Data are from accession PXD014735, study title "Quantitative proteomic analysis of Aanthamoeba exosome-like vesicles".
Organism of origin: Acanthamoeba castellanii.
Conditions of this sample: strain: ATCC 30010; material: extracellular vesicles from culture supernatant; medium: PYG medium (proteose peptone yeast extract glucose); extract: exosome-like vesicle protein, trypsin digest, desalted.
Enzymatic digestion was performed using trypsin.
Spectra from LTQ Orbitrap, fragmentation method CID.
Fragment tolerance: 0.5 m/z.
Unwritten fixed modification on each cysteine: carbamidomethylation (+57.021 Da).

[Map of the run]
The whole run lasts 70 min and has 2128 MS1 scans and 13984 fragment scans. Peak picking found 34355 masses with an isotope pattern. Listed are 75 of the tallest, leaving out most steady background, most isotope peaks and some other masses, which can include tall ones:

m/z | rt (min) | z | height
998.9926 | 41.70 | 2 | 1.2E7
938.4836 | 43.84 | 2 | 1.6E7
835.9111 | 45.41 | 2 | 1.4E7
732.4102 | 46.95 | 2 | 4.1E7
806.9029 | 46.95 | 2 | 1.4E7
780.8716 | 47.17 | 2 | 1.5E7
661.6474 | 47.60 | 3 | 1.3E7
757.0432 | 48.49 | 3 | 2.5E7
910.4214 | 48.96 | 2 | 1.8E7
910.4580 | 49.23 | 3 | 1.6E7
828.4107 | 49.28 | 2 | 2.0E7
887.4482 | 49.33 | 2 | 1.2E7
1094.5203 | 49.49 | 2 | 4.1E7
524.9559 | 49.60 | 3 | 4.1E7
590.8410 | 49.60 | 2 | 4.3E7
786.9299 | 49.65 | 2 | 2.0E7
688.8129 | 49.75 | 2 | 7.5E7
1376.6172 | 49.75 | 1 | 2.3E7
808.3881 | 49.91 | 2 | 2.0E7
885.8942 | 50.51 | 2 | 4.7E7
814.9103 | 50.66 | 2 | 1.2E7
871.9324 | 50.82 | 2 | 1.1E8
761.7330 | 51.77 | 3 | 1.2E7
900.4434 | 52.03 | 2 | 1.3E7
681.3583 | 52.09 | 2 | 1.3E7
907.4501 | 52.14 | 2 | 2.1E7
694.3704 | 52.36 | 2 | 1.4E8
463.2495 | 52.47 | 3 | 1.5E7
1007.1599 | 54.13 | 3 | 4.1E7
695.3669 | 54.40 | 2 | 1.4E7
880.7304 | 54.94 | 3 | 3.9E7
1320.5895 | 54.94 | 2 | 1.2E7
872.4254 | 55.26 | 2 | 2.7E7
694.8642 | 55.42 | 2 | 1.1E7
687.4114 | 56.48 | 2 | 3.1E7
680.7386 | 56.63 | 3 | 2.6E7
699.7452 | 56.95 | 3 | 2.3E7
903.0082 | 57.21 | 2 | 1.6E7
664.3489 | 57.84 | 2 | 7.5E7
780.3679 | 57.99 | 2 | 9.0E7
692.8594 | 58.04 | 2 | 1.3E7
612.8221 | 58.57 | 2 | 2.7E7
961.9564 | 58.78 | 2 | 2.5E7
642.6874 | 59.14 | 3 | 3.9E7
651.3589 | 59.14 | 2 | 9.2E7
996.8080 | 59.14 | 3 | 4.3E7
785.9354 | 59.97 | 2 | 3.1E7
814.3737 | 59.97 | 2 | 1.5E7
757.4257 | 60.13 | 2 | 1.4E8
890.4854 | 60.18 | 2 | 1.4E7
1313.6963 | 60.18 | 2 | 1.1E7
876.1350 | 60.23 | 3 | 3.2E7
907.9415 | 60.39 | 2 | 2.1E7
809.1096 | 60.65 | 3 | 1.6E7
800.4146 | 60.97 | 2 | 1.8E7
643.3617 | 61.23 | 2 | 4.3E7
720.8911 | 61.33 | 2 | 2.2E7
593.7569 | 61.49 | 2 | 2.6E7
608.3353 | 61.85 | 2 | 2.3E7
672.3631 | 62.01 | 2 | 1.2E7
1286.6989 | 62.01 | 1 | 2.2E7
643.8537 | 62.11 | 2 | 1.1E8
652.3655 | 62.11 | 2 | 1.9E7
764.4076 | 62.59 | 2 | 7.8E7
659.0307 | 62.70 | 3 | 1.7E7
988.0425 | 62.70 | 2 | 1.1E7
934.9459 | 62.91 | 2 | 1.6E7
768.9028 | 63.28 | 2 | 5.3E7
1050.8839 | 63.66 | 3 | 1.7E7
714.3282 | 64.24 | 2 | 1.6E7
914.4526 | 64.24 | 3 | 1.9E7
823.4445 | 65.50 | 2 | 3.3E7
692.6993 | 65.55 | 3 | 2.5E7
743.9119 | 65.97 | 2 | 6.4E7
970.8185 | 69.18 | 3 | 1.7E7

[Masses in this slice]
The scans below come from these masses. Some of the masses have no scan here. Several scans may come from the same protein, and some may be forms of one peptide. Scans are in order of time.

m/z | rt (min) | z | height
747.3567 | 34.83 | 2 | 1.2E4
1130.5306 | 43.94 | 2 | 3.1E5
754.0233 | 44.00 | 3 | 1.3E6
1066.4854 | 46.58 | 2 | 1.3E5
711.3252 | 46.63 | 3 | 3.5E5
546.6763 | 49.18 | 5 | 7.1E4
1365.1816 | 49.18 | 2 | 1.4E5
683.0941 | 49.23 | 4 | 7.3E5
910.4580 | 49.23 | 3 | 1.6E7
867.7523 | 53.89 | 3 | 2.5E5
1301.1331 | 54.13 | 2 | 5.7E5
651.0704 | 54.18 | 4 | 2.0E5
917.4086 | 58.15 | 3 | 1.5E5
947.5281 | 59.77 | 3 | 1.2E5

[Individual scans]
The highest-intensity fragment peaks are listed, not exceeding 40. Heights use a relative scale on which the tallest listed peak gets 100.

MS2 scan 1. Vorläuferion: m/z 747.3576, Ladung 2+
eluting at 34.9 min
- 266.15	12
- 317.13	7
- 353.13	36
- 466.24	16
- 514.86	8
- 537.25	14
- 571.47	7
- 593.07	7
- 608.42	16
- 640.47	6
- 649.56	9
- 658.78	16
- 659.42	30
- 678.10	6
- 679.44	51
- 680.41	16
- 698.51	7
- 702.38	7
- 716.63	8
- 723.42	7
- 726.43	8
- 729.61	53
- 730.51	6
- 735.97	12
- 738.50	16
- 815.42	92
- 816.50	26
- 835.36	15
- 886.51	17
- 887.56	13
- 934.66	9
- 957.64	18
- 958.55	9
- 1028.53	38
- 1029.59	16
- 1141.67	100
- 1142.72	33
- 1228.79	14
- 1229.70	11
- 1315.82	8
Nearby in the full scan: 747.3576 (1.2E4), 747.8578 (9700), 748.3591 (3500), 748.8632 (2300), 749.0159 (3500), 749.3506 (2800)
Rank 1: KAECAVGVAAAISSC
Confidence: 99%
Protein: Acanthaporin domain-containing protein (ACA1_116700, L8H629)
Fragment ions:
- y2, 266.15
- y3, 353.13
- y4, 466.24
- b11^2, 514.86
- y5, 537.25
- b12^2, 571.47
- y6, 608.42
- b14-H2O^2, 649.56
- b6, 659.42
- y7, 679.44
- y7 13C, 680.41
- b7-H2O, 698.51
- p-H2O^2, 738.50
- b8, 815.42
- b8 13C, 816.50
- y9, 835.36
- b9, 886.51
- b9 13C, 887.56
- y10, 934.66
- b10, 957.64
- b10 13C, 958.55
- b11, 1028.53
- b11 13C, 1029.59
- b12, 1141.67
- b12 13C, 1142.72
- b13, 1228.79
- b13 13C, 1229.70
- b14, 1315.82

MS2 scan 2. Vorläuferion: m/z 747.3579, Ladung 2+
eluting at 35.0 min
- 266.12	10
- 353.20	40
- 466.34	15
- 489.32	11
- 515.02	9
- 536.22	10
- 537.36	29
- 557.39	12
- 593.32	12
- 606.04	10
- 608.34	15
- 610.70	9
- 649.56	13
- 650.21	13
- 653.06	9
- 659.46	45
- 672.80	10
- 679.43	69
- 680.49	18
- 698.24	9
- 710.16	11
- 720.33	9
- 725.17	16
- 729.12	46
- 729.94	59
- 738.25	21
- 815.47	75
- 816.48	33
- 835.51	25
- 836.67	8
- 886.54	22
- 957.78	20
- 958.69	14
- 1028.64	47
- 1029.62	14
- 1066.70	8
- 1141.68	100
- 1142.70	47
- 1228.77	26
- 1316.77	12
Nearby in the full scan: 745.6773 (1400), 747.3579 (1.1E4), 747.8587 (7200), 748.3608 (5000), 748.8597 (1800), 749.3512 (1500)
Same precursor as scan 1 and at about the same time. The peaks in common include scan 1's b13, y2, y3, y4, y5, y6, y7 and y9.
Rank 1: KAECAVGVAAAISSC
Confidence: 99%
Protein: Acanthaporin domain-containing protein (ACA1_116700, L8H629)
Fragment ions:
- y2, 266.12
- y3, 353.20
- y4, 466.34
- b4, 489.32
- b11^2, 515.02
- y5, 537.36
- y6, 608.34
- b6, 659.46
- y7, 679.43
- y7 13C, 680.49
- b8, 815.47
- b8 13C, 816.48
- y9, 835.51
- y9 13C, 836.67
- b9, 886.54
- b11, 1028.64
- b11 13C, 1029.62
- b12, 1141.68
- b12 13C, 1142.70
- b13, 1228.77

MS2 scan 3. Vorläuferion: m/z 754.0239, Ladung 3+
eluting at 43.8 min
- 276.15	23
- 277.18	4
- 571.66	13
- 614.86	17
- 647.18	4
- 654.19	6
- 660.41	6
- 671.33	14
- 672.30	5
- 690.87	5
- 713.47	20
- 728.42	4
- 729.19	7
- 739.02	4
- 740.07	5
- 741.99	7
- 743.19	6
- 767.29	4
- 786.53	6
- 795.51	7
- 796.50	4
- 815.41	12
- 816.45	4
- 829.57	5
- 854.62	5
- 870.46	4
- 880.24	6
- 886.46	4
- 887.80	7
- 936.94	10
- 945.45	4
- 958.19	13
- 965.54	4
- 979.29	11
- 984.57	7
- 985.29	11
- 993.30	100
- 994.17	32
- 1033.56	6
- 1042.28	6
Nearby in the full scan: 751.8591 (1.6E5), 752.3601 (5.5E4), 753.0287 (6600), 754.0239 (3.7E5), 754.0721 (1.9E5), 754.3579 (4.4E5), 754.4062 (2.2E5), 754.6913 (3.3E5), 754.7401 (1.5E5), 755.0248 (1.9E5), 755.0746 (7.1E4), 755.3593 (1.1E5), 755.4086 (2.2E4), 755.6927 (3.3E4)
Against scan 1, the neutral mass is about 766.35 Da heavier. Recurring here: scan 1's b8, b9 and b12^2.
Rank 1: KAECAVGVAAAISSCGGPANIPC
Confidence: 90%
Protein: Acanthaporin domain-containing protein (ACA1_116700, L8H629)
Fragment ions:
- y2, 276.15
- b12^2, 571.66
- b13^2, 614.86
- y6, 671.33
- y6 13C, 672.30
- y7, 728.42
- b17^2, 795.51
- b8, 815.41
- b8 13C, 816.45
- b9, 886.46
- b20^2, 936.94
- y9, 945.45
- b21^2, 993.30

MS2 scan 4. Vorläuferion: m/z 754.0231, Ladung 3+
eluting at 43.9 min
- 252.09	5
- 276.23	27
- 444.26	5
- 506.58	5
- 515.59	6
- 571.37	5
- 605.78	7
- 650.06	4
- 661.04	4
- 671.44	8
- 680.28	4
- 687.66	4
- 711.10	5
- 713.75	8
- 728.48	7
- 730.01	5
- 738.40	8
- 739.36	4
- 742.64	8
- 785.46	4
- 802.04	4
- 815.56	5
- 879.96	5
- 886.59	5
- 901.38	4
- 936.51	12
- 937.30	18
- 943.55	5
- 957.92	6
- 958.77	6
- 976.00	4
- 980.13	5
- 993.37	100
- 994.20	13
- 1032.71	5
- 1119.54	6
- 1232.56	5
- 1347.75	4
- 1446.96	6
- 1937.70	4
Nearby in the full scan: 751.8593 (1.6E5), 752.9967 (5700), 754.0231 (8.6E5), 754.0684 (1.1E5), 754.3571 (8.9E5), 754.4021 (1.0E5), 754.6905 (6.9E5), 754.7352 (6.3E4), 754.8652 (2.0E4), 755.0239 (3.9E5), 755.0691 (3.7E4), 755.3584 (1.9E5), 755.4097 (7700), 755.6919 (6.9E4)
The same precursor as scan 3 and at about the same time. Recurring here: scan 3's b8, b9, b12^2, b20^2, b21^2, y2, y6 and y7.
Rank 1: KAECAVGVAAAISSCGGPANIPC
Confidence: 99%
Protein: Acanthaporin domain-containing protein (ACA1_116700, L8H629)
Fragment ions:
- y2, 276.23
- b12^2, 571.37
- y6, 671.44
- y7, 728.48
- b15^2, 738.40
- y8, 785.46
- b8, 815.56
- b9, 886.59
- b20^2, 936.51
- b21^2, 993.37
- y11, 1119.54
- y12, 1232.56

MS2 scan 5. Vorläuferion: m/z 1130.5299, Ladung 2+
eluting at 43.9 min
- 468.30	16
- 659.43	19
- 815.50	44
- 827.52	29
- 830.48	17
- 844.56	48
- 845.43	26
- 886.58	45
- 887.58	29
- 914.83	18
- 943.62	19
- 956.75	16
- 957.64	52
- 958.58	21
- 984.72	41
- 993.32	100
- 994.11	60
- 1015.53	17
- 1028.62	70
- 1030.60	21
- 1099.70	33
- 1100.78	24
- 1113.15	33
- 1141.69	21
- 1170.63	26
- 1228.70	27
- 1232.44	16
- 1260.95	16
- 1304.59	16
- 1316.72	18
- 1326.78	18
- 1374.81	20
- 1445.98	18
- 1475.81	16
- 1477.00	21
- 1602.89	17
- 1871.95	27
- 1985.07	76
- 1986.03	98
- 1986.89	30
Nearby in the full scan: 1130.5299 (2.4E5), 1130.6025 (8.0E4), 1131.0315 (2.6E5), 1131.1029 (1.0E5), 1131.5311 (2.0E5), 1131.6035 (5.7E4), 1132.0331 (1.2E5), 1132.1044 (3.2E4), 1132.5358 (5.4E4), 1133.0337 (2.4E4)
Same neutral mass as scan 4, in a different charge state and at about the same time. Recurring here: scan 4's b8, b9, b21^2 and y12.
Rank 1: KAECAVGVAAAISSCGGPANIPC
Confidence: 90%
Protein: Acanthaporin domain-containing protein (ACA1_116700, L8H629)
Fragment ions:
- b6, 659.43
- b8, 815.50
- b9, 886.58
- b9 13C, 887.58
- b10, 957.64
- b10 13C, 958.58
- b21^2, 993.32
- y10-NH3, 1015.53
- b11, 1028.62
- b12, 1141.69
- b13, 1228.70
- y12, 1232.44
- y14, 1374.81
- b15, 1475.81
- b20, 1871.95
- b21, 1985.07
- b21 13C, 1986.03

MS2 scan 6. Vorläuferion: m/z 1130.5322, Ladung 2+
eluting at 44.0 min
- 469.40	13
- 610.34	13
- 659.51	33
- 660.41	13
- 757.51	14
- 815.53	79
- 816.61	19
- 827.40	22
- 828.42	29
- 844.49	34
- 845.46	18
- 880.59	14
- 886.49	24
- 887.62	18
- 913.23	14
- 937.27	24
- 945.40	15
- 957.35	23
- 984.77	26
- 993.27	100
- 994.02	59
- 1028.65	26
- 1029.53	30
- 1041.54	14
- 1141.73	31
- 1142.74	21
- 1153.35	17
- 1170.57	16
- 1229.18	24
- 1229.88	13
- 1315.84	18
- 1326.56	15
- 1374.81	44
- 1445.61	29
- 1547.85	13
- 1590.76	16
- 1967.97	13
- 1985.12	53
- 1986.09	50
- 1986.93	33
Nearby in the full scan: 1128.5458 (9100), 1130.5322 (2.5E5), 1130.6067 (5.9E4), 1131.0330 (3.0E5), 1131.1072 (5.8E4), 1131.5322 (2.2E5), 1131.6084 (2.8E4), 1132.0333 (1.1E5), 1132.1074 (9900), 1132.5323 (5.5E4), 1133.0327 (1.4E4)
The same neutral mass as scan 3, at another charge and at about the same time. The peaks in common include that scan's b8, b9, b21^2 and y9.
Rank 1: KAECAVGVAAAISSCGGPANIPC
Confidence: 90%
Protein: Acanthaporin domain-containing protein (ACA1_116700, L8H629)
Fragment ions:
- b6, 659.51
- b6 13C, 660.41
- b8, 815.53
- b8 13C, 816.61
- b9, 886.49
- b9 13C, 887.62
- y9, 945.40
- b10, 957.35
- b21^2, 993.27
- b11, 1028.65
- b22^2, 1041.54
- b12, 1141.73
- b12 13C, 1142.74
- b14, 1315.84
- y14, 1374.81
- y15, 1445.61
- b21-NH3, 1967.97
- b21, 1985.12
- b21 13C, 1986.09

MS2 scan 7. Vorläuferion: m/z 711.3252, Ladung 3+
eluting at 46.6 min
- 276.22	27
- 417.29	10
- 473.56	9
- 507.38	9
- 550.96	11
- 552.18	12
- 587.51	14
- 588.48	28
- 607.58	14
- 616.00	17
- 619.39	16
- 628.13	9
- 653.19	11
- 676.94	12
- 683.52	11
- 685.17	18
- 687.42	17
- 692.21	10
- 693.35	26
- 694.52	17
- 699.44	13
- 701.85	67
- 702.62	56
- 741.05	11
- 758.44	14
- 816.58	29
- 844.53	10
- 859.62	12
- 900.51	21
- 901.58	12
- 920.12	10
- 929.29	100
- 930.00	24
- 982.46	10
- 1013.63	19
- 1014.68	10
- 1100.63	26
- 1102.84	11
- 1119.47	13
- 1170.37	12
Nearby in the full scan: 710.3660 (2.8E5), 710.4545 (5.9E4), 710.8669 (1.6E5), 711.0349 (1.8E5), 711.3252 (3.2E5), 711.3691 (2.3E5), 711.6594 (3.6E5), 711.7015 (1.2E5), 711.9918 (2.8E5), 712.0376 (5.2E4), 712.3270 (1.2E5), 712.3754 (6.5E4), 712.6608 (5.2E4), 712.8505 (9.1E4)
Compared with scan 5, this peptide measures about 128.09 Da lighter. Shifted by that mass: that scan's b8 to 687.42 (b7 here), b9 to 758.44 (b8 here), b11 to 900.51 (b10 here), b12 to 1013.63 (b11 here), b13 to 1100.63 (b12 here).
Rank 1: AECAVGVAAAISSCGGPANIPC
Confidence: 90%
Protein: Acanthaporin domain-containing protein (ACA1_116700, L8H629)
Fragment ions:
- y2, 276.22
- b11^2, 507.38
- b12^2, 550.96
- b6, 588.48
- b7, 687.42
- b8, 758.44
- b10, 900.51
- b10 13C, 901.58
- b20-H2O^2, 920.12
- b20^2, 929.29
- b11, 1013.63
- b11 13C, 1014.68
- b12, 1100.63
- y11, 1119.47

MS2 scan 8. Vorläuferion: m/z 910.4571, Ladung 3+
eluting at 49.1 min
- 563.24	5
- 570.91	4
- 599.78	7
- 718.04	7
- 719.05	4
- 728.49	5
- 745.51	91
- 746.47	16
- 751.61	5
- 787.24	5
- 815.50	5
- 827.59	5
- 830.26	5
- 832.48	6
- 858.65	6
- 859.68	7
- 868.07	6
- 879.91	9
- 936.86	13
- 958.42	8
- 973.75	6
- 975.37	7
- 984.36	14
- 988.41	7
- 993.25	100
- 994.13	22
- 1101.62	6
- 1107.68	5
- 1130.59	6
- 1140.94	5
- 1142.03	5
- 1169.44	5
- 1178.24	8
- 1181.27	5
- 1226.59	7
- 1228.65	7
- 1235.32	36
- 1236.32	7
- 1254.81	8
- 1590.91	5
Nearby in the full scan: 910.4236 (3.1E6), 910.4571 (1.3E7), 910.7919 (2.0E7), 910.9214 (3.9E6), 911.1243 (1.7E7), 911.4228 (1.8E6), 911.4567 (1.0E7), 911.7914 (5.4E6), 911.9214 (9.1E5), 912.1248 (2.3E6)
Relative to scan 3, this peptide measures about 469.30 Da heavier. Recurring here: scan 3's b8, b20^2 and b21^2. Shifted by that mass: that scan's y2 to 745.51 (y6 here).
Rank 1: KAECAVGVAAAISSCGGPANIPCIISR
Confidence: 90%
Protein: Acanthaporin domain-containing protein (ACA1_116700, L8H629)
Fragment ions:
- y10^2, 570.91
- y6-NH3, 728.49
- y6, 745.51
- y6 13C, 746.47
- y14^2, 751.61
- b8, 815.50
- y7, 858.65
- b19^2, 879.91
- b20^2, 936.86
- y19^2, 958.42
- b21-H2O^2, 984.36
- b21^2, 993.25
- b24^2, 1178.24
- b13, 1228.65
- y12, 1254.81

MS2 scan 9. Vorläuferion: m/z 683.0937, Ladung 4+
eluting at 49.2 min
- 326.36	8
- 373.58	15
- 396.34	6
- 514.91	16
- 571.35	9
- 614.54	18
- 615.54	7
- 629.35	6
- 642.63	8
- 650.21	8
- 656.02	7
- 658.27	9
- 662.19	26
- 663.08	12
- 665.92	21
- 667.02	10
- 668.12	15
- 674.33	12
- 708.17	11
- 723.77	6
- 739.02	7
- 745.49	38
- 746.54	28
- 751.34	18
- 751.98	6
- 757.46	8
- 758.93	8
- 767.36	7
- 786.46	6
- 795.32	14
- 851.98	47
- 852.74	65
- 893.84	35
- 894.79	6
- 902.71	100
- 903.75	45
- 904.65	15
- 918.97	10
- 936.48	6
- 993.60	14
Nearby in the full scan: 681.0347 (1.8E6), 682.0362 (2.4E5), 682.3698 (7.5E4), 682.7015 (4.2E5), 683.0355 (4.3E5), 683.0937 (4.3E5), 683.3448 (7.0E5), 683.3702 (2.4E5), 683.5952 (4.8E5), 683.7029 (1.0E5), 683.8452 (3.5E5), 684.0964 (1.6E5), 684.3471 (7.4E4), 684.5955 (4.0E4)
The same neutral mass as scan 8, at another charge and at about the same time. Shared peaks include scan 8's b20^2, y6 and y14^2.
Rank 1: KAECAVGVAAAISSCGGPANIPCIISR
Confidence: 90%
Protein: Acanthaporin domain-containing protein (ACA1_116700, L8H629)
Fragment ions:
- b11^2, 514.91
- b14^2, 658.27
- y13^2, 708.17
- y6, 745.49
- y14^2, 751.34
- b16^2, 767.36
- b17^2 or y15^2, 795.32
- b20^2, 936.48

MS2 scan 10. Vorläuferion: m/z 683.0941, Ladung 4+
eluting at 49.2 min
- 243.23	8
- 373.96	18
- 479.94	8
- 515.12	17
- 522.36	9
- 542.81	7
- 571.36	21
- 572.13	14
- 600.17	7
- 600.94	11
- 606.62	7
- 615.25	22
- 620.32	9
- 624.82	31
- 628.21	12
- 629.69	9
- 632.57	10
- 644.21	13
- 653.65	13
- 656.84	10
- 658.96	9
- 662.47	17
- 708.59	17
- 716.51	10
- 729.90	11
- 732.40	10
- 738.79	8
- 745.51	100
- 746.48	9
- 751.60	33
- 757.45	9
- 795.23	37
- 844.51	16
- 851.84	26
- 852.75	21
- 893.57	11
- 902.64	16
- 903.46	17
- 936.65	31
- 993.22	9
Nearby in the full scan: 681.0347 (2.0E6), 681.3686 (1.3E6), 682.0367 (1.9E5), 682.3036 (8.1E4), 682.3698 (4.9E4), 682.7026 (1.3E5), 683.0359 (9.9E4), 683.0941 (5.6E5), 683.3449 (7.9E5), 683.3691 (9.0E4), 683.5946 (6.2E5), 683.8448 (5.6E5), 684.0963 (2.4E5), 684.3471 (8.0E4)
The same precursor as scan 9 and at about the same time. Recurring here: that scan's b20^2, y6 and y14^2.
Rank 1: KAECAVGVAAAISSCGGPANIPCIISR
Confidence: 90%
Protein: Acanthaporin domain-containing protein (ACA1_116700, L8H629)
Fragment ions:
- y9^2, 522.36
- b13-NH3^2, 606.62
- b13^2, 615.25
- b7, 716.51
- b15^2, 738.79
- y6, 745.51
- y6 13C, 746.48
- y14^2, 751.60
- y15^2 or b17^2, 795.23
- y16^2, 851.84
- b20^2, 936.65
- b21^2, 993.22

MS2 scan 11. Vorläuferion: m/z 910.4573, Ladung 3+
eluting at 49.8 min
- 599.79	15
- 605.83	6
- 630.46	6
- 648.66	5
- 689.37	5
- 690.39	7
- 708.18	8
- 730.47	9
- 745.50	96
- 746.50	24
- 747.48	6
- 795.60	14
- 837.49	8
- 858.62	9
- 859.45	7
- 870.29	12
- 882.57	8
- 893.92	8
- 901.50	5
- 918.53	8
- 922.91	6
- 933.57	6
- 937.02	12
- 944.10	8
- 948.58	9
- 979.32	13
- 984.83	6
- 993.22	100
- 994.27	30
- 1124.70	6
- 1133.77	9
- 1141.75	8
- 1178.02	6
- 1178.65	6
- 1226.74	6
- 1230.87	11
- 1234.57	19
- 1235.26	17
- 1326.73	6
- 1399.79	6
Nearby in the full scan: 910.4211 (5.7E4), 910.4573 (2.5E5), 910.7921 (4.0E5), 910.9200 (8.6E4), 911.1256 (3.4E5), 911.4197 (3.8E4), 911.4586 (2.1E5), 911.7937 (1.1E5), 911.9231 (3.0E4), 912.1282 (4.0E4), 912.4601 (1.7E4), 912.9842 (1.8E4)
The same precursor as scan 8. Recurring here: that scan's b21^2, b24^2, y6 and y7.
Rank 1: KAECAVGVAAAISSCGGPANIPCIISR
Confidence: 90%
Protein: Acanthaporin domain-containing protein (ACA1_116700, L8H629)
Fragment ions:
- y11^2, 599.79
- y5-H2O, 630.46
- y13^2, 708.18
- y6, 745.50
- y6 13C, 746.50
- y7, 858.62
- y18^2, 922.91
- b21^2, 993.22
- b12-NH3, 1124.70
- b12, 1141.75
- b24^2, 1178.02
- b25^2, 1234.57

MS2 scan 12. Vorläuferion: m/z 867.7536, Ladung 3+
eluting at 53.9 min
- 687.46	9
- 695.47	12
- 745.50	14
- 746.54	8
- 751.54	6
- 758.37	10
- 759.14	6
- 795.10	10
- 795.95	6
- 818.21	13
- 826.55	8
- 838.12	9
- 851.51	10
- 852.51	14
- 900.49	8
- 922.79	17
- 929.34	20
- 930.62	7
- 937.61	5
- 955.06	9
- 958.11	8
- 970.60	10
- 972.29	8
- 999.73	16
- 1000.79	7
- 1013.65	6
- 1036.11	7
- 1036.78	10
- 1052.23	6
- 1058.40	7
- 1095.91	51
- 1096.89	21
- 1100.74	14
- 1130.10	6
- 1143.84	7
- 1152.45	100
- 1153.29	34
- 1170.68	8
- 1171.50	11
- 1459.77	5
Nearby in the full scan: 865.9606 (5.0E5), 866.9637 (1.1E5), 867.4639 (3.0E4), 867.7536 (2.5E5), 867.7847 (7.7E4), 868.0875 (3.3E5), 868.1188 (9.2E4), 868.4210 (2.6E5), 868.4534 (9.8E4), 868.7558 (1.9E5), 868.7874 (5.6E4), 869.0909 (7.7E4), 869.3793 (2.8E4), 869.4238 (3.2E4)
Compared with scan 10, the neutral mass is about 128.11 Da lighter. Shared peaks include scan 10's y6, y14^2 and y16^2. Moved by the same mass, divided by the ion's charge: scan 10's b21^2 to 929.34 (b20^2 here).
Rank 1: AECAVGVAAAISSCGGPANIPCIISR
Confidence: 90%
Protein: Acanthaporin domain-containing protein (ACA1_116700, L8H629)
Fragment ions:
- b7, 687.46
- y6, 745.50
- y6 13C, 746.54
- y14^2, 751.54
- b8, 758.37
- y15^2, 795.10
- y16^2, 851.51
- b10, 900.49
- y18^2, 922.79
- b20^2, 929.34
- y19^2, 958.11
- b11, 1013.65
- y21^2, 1036.11
- b12, 1100.74
- b24^2, 1170.68

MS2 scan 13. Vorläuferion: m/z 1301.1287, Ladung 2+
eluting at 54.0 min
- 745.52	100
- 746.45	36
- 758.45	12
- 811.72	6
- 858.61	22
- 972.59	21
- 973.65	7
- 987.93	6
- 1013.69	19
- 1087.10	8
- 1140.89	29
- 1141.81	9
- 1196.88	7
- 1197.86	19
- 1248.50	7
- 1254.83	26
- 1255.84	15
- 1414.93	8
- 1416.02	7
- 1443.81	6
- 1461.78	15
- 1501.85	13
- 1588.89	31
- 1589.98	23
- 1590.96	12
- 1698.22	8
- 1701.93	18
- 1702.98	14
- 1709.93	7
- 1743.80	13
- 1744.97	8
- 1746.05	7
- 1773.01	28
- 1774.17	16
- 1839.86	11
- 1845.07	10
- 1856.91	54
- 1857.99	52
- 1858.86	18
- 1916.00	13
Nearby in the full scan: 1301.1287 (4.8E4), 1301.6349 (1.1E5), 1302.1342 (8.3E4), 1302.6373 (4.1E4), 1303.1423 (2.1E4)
Same neutral mass as scan 12, in a different charge state and at about the same time. The peaks in common include that scan's b8, b11 and y6.
Rank 1: AECAVGVAAAISSCGGPANIPCIISR
Confidence: 90%
Protein: Acanthaporin domain-containing protein (ACA1_116700, L8H629)
Fragment ions:
- y6, 745.52
- y6 13C, 746.45
- b8, 758.45
- y7, 858.61
- y8, 972.59
- y8 13C, 973.65
- b11, 1013.69
- y10, 1140.89
- y10 13C, 1141.81
- y11, 1197.86
- y12, 1254.83
- y12 13C, 1255.84
- y13, 1414.93
- y13 13C, 1416.02
- b16-H2O, 1443.81
- b16, 1461.78
- y14, 1501.85
- y15, 1588.89
- y15 13C, 1589.98
- y16, 1701.93
- y16 13C, 1702.98
- b19, 1743.80
- b19 13C, 1744.97
- y17, 1773.01
- y17 13C, 1774.17
- b20-NH3, 1839.86
- b20, 1856.91
- b20 13C, 1857.99

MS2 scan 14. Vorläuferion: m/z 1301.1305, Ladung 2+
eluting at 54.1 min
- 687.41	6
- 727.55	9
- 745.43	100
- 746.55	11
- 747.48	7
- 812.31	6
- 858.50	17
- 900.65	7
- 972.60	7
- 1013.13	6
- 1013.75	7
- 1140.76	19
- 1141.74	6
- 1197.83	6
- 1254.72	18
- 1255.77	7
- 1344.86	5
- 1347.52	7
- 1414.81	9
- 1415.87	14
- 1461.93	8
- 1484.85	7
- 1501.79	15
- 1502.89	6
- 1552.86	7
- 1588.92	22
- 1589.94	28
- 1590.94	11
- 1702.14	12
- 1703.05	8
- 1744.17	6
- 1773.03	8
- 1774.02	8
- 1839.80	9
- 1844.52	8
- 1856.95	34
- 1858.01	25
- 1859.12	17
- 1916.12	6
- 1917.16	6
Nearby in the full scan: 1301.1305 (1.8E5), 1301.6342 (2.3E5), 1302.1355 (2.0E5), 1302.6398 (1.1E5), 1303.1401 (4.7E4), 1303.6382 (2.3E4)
Same precursor as scan 13 and at about the same time. Shared peaks include that scan's y10, y11, y12, y13, y14, y15, y16 and y17.
Rank 1: AECAVGVAAAISSCGGPANIPCIISR
Confidence: 90%
Protein: Acanthaporin domain-containing protein (ACA1_116700, L8H629)
Fragment ions:
- b7, 687.41
- y6-H2O, 727.55
- y6, 745.43
- y6 13C, 746.55
- y7, 858.50
- b10, 900.65
- y8, 972.60
- b11, 1013.75
- y10, 1140.76
- y10 13C, 1141.74
- y11, 1197.83
- y12, 1254.72
- y12 13C, 1255.77
- b14, 1347.52
- y13, 1414.81
- b16, 1461.93
- y14-NH3, 1484.85
- y14, 1501.79
- y14 13C, 1502.89
- y15, 1588.92
- y16, 1702.14
- y16 13C, 1703.05
- y17, 1773.03
- y17 13C, 1774.02
- b20-NH3, 1839.80
- b20, 1856.95
- b20 13C, 1858.01

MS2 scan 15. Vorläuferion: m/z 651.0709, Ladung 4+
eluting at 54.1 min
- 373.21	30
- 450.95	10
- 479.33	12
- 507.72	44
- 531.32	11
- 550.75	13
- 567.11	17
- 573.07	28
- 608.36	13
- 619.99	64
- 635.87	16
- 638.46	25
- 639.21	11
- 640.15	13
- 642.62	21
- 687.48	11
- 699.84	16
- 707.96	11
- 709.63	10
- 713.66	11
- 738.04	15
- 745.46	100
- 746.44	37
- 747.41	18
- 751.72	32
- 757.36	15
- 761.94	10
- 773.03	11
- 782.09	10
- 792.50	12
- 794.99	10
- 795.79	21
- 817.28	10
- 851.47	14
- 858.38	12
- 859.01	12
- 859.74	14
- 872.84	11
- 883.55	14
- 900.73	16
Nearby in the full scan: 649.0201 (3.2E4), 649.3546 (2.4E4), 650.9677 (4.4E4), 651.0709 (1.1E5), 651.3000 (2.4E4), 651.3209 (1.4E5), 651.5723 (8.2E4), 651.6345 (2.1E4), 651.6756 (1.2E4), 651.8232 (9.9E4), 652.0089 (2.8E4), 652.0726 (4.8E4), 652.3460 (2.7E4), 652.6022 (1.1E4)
Same neutral mass as scan 14, at another charge and at about the same time. The peaks in common include that scan's b7, y6 and y7.
Rank 1: AECAVGVAAAISSCGGPANIPCIISR
Confidence: 90%
Protein: Acanthaporin domain-containing protein (ACA1_116700, L8H629)
Fragment ions:
- y6^2, 373.21
- b5, 531.32
- b7, 687.48
- y13^2, 707.96
- y6, 745.46
- y6 13C, 746.44
- y14^2, 751.72
- y15^2, 794.99
- y16^2, 851.47
- y7, 858.38

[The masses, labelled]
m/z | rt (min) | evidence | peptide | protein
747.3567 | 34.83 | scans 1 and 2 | KAECAVGVAAAISSC | Acanthaporin domain-containing protein (L8H629)
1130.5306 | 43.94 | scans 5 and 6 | KAECAVGVAAAISSCGGPANIPC | Acanthaporin domain-containing protein (L8H629)
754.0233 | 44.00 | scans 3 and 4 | KAECAVGVAAAISSCGGPANIPC | Acanthaporin domain-containing protein (L8H629)
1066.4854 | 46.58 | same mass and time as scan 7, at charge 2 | AECAVGVAAAISSCGGPANIPC | Acanthaporin domain-containing protein (L8H629)
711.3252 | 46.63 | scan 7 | AECAVGVAAAISSCGGPANIPC | Acanthaporin domain-containing protein (L8H629)
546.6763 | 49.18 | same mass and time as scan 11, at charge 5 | KAECAVGVAAAISSCGGPANIPCIISR | Acanthaporin domain-containing protein (L8H629)
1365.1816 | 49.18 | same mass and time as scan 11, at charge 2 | KAECAVGVAAAISSCGGPANIPCIISR | Acanthaporin domain-containing protein (L8H629)
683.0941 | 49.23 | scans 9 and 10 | KAECAVGVAAAISSCGGPANIPCIISR | Acanthaporin domain-containing protein (L8H629)
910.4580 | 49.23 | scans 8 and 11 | KAECAVGVAAAISSCGGPANIPCIISR | Acanthaporin domain-containing protein (L8H629)
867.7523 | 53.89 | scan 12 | AECAVGVAAAISSCGGPANIPCIISR | Acanthaporin domain-containing protein (L8H629)
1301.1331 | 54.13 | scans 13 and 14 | AECAVGVAAAISSCGGPANIPCIISR | Acanthaporin domain-containing protein (L8H629)
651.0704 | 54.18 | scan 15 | AECAVGVAAAISSCGGPANIPCIISR | Acanthaporin domain-containing protein (L8H629)
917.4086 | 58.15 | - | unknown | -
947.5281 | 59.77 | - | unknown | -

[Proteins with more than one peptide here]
- Scans 1, 2, 3, 4, 5, 6, 7, 8, 9, 10, 11, 12, 13, 14 and 15: 5 peptides of Acanthaporin domain-containing protein (ACA1_116700, L8H629). These scans cover residues 90-116 of its 141 residues.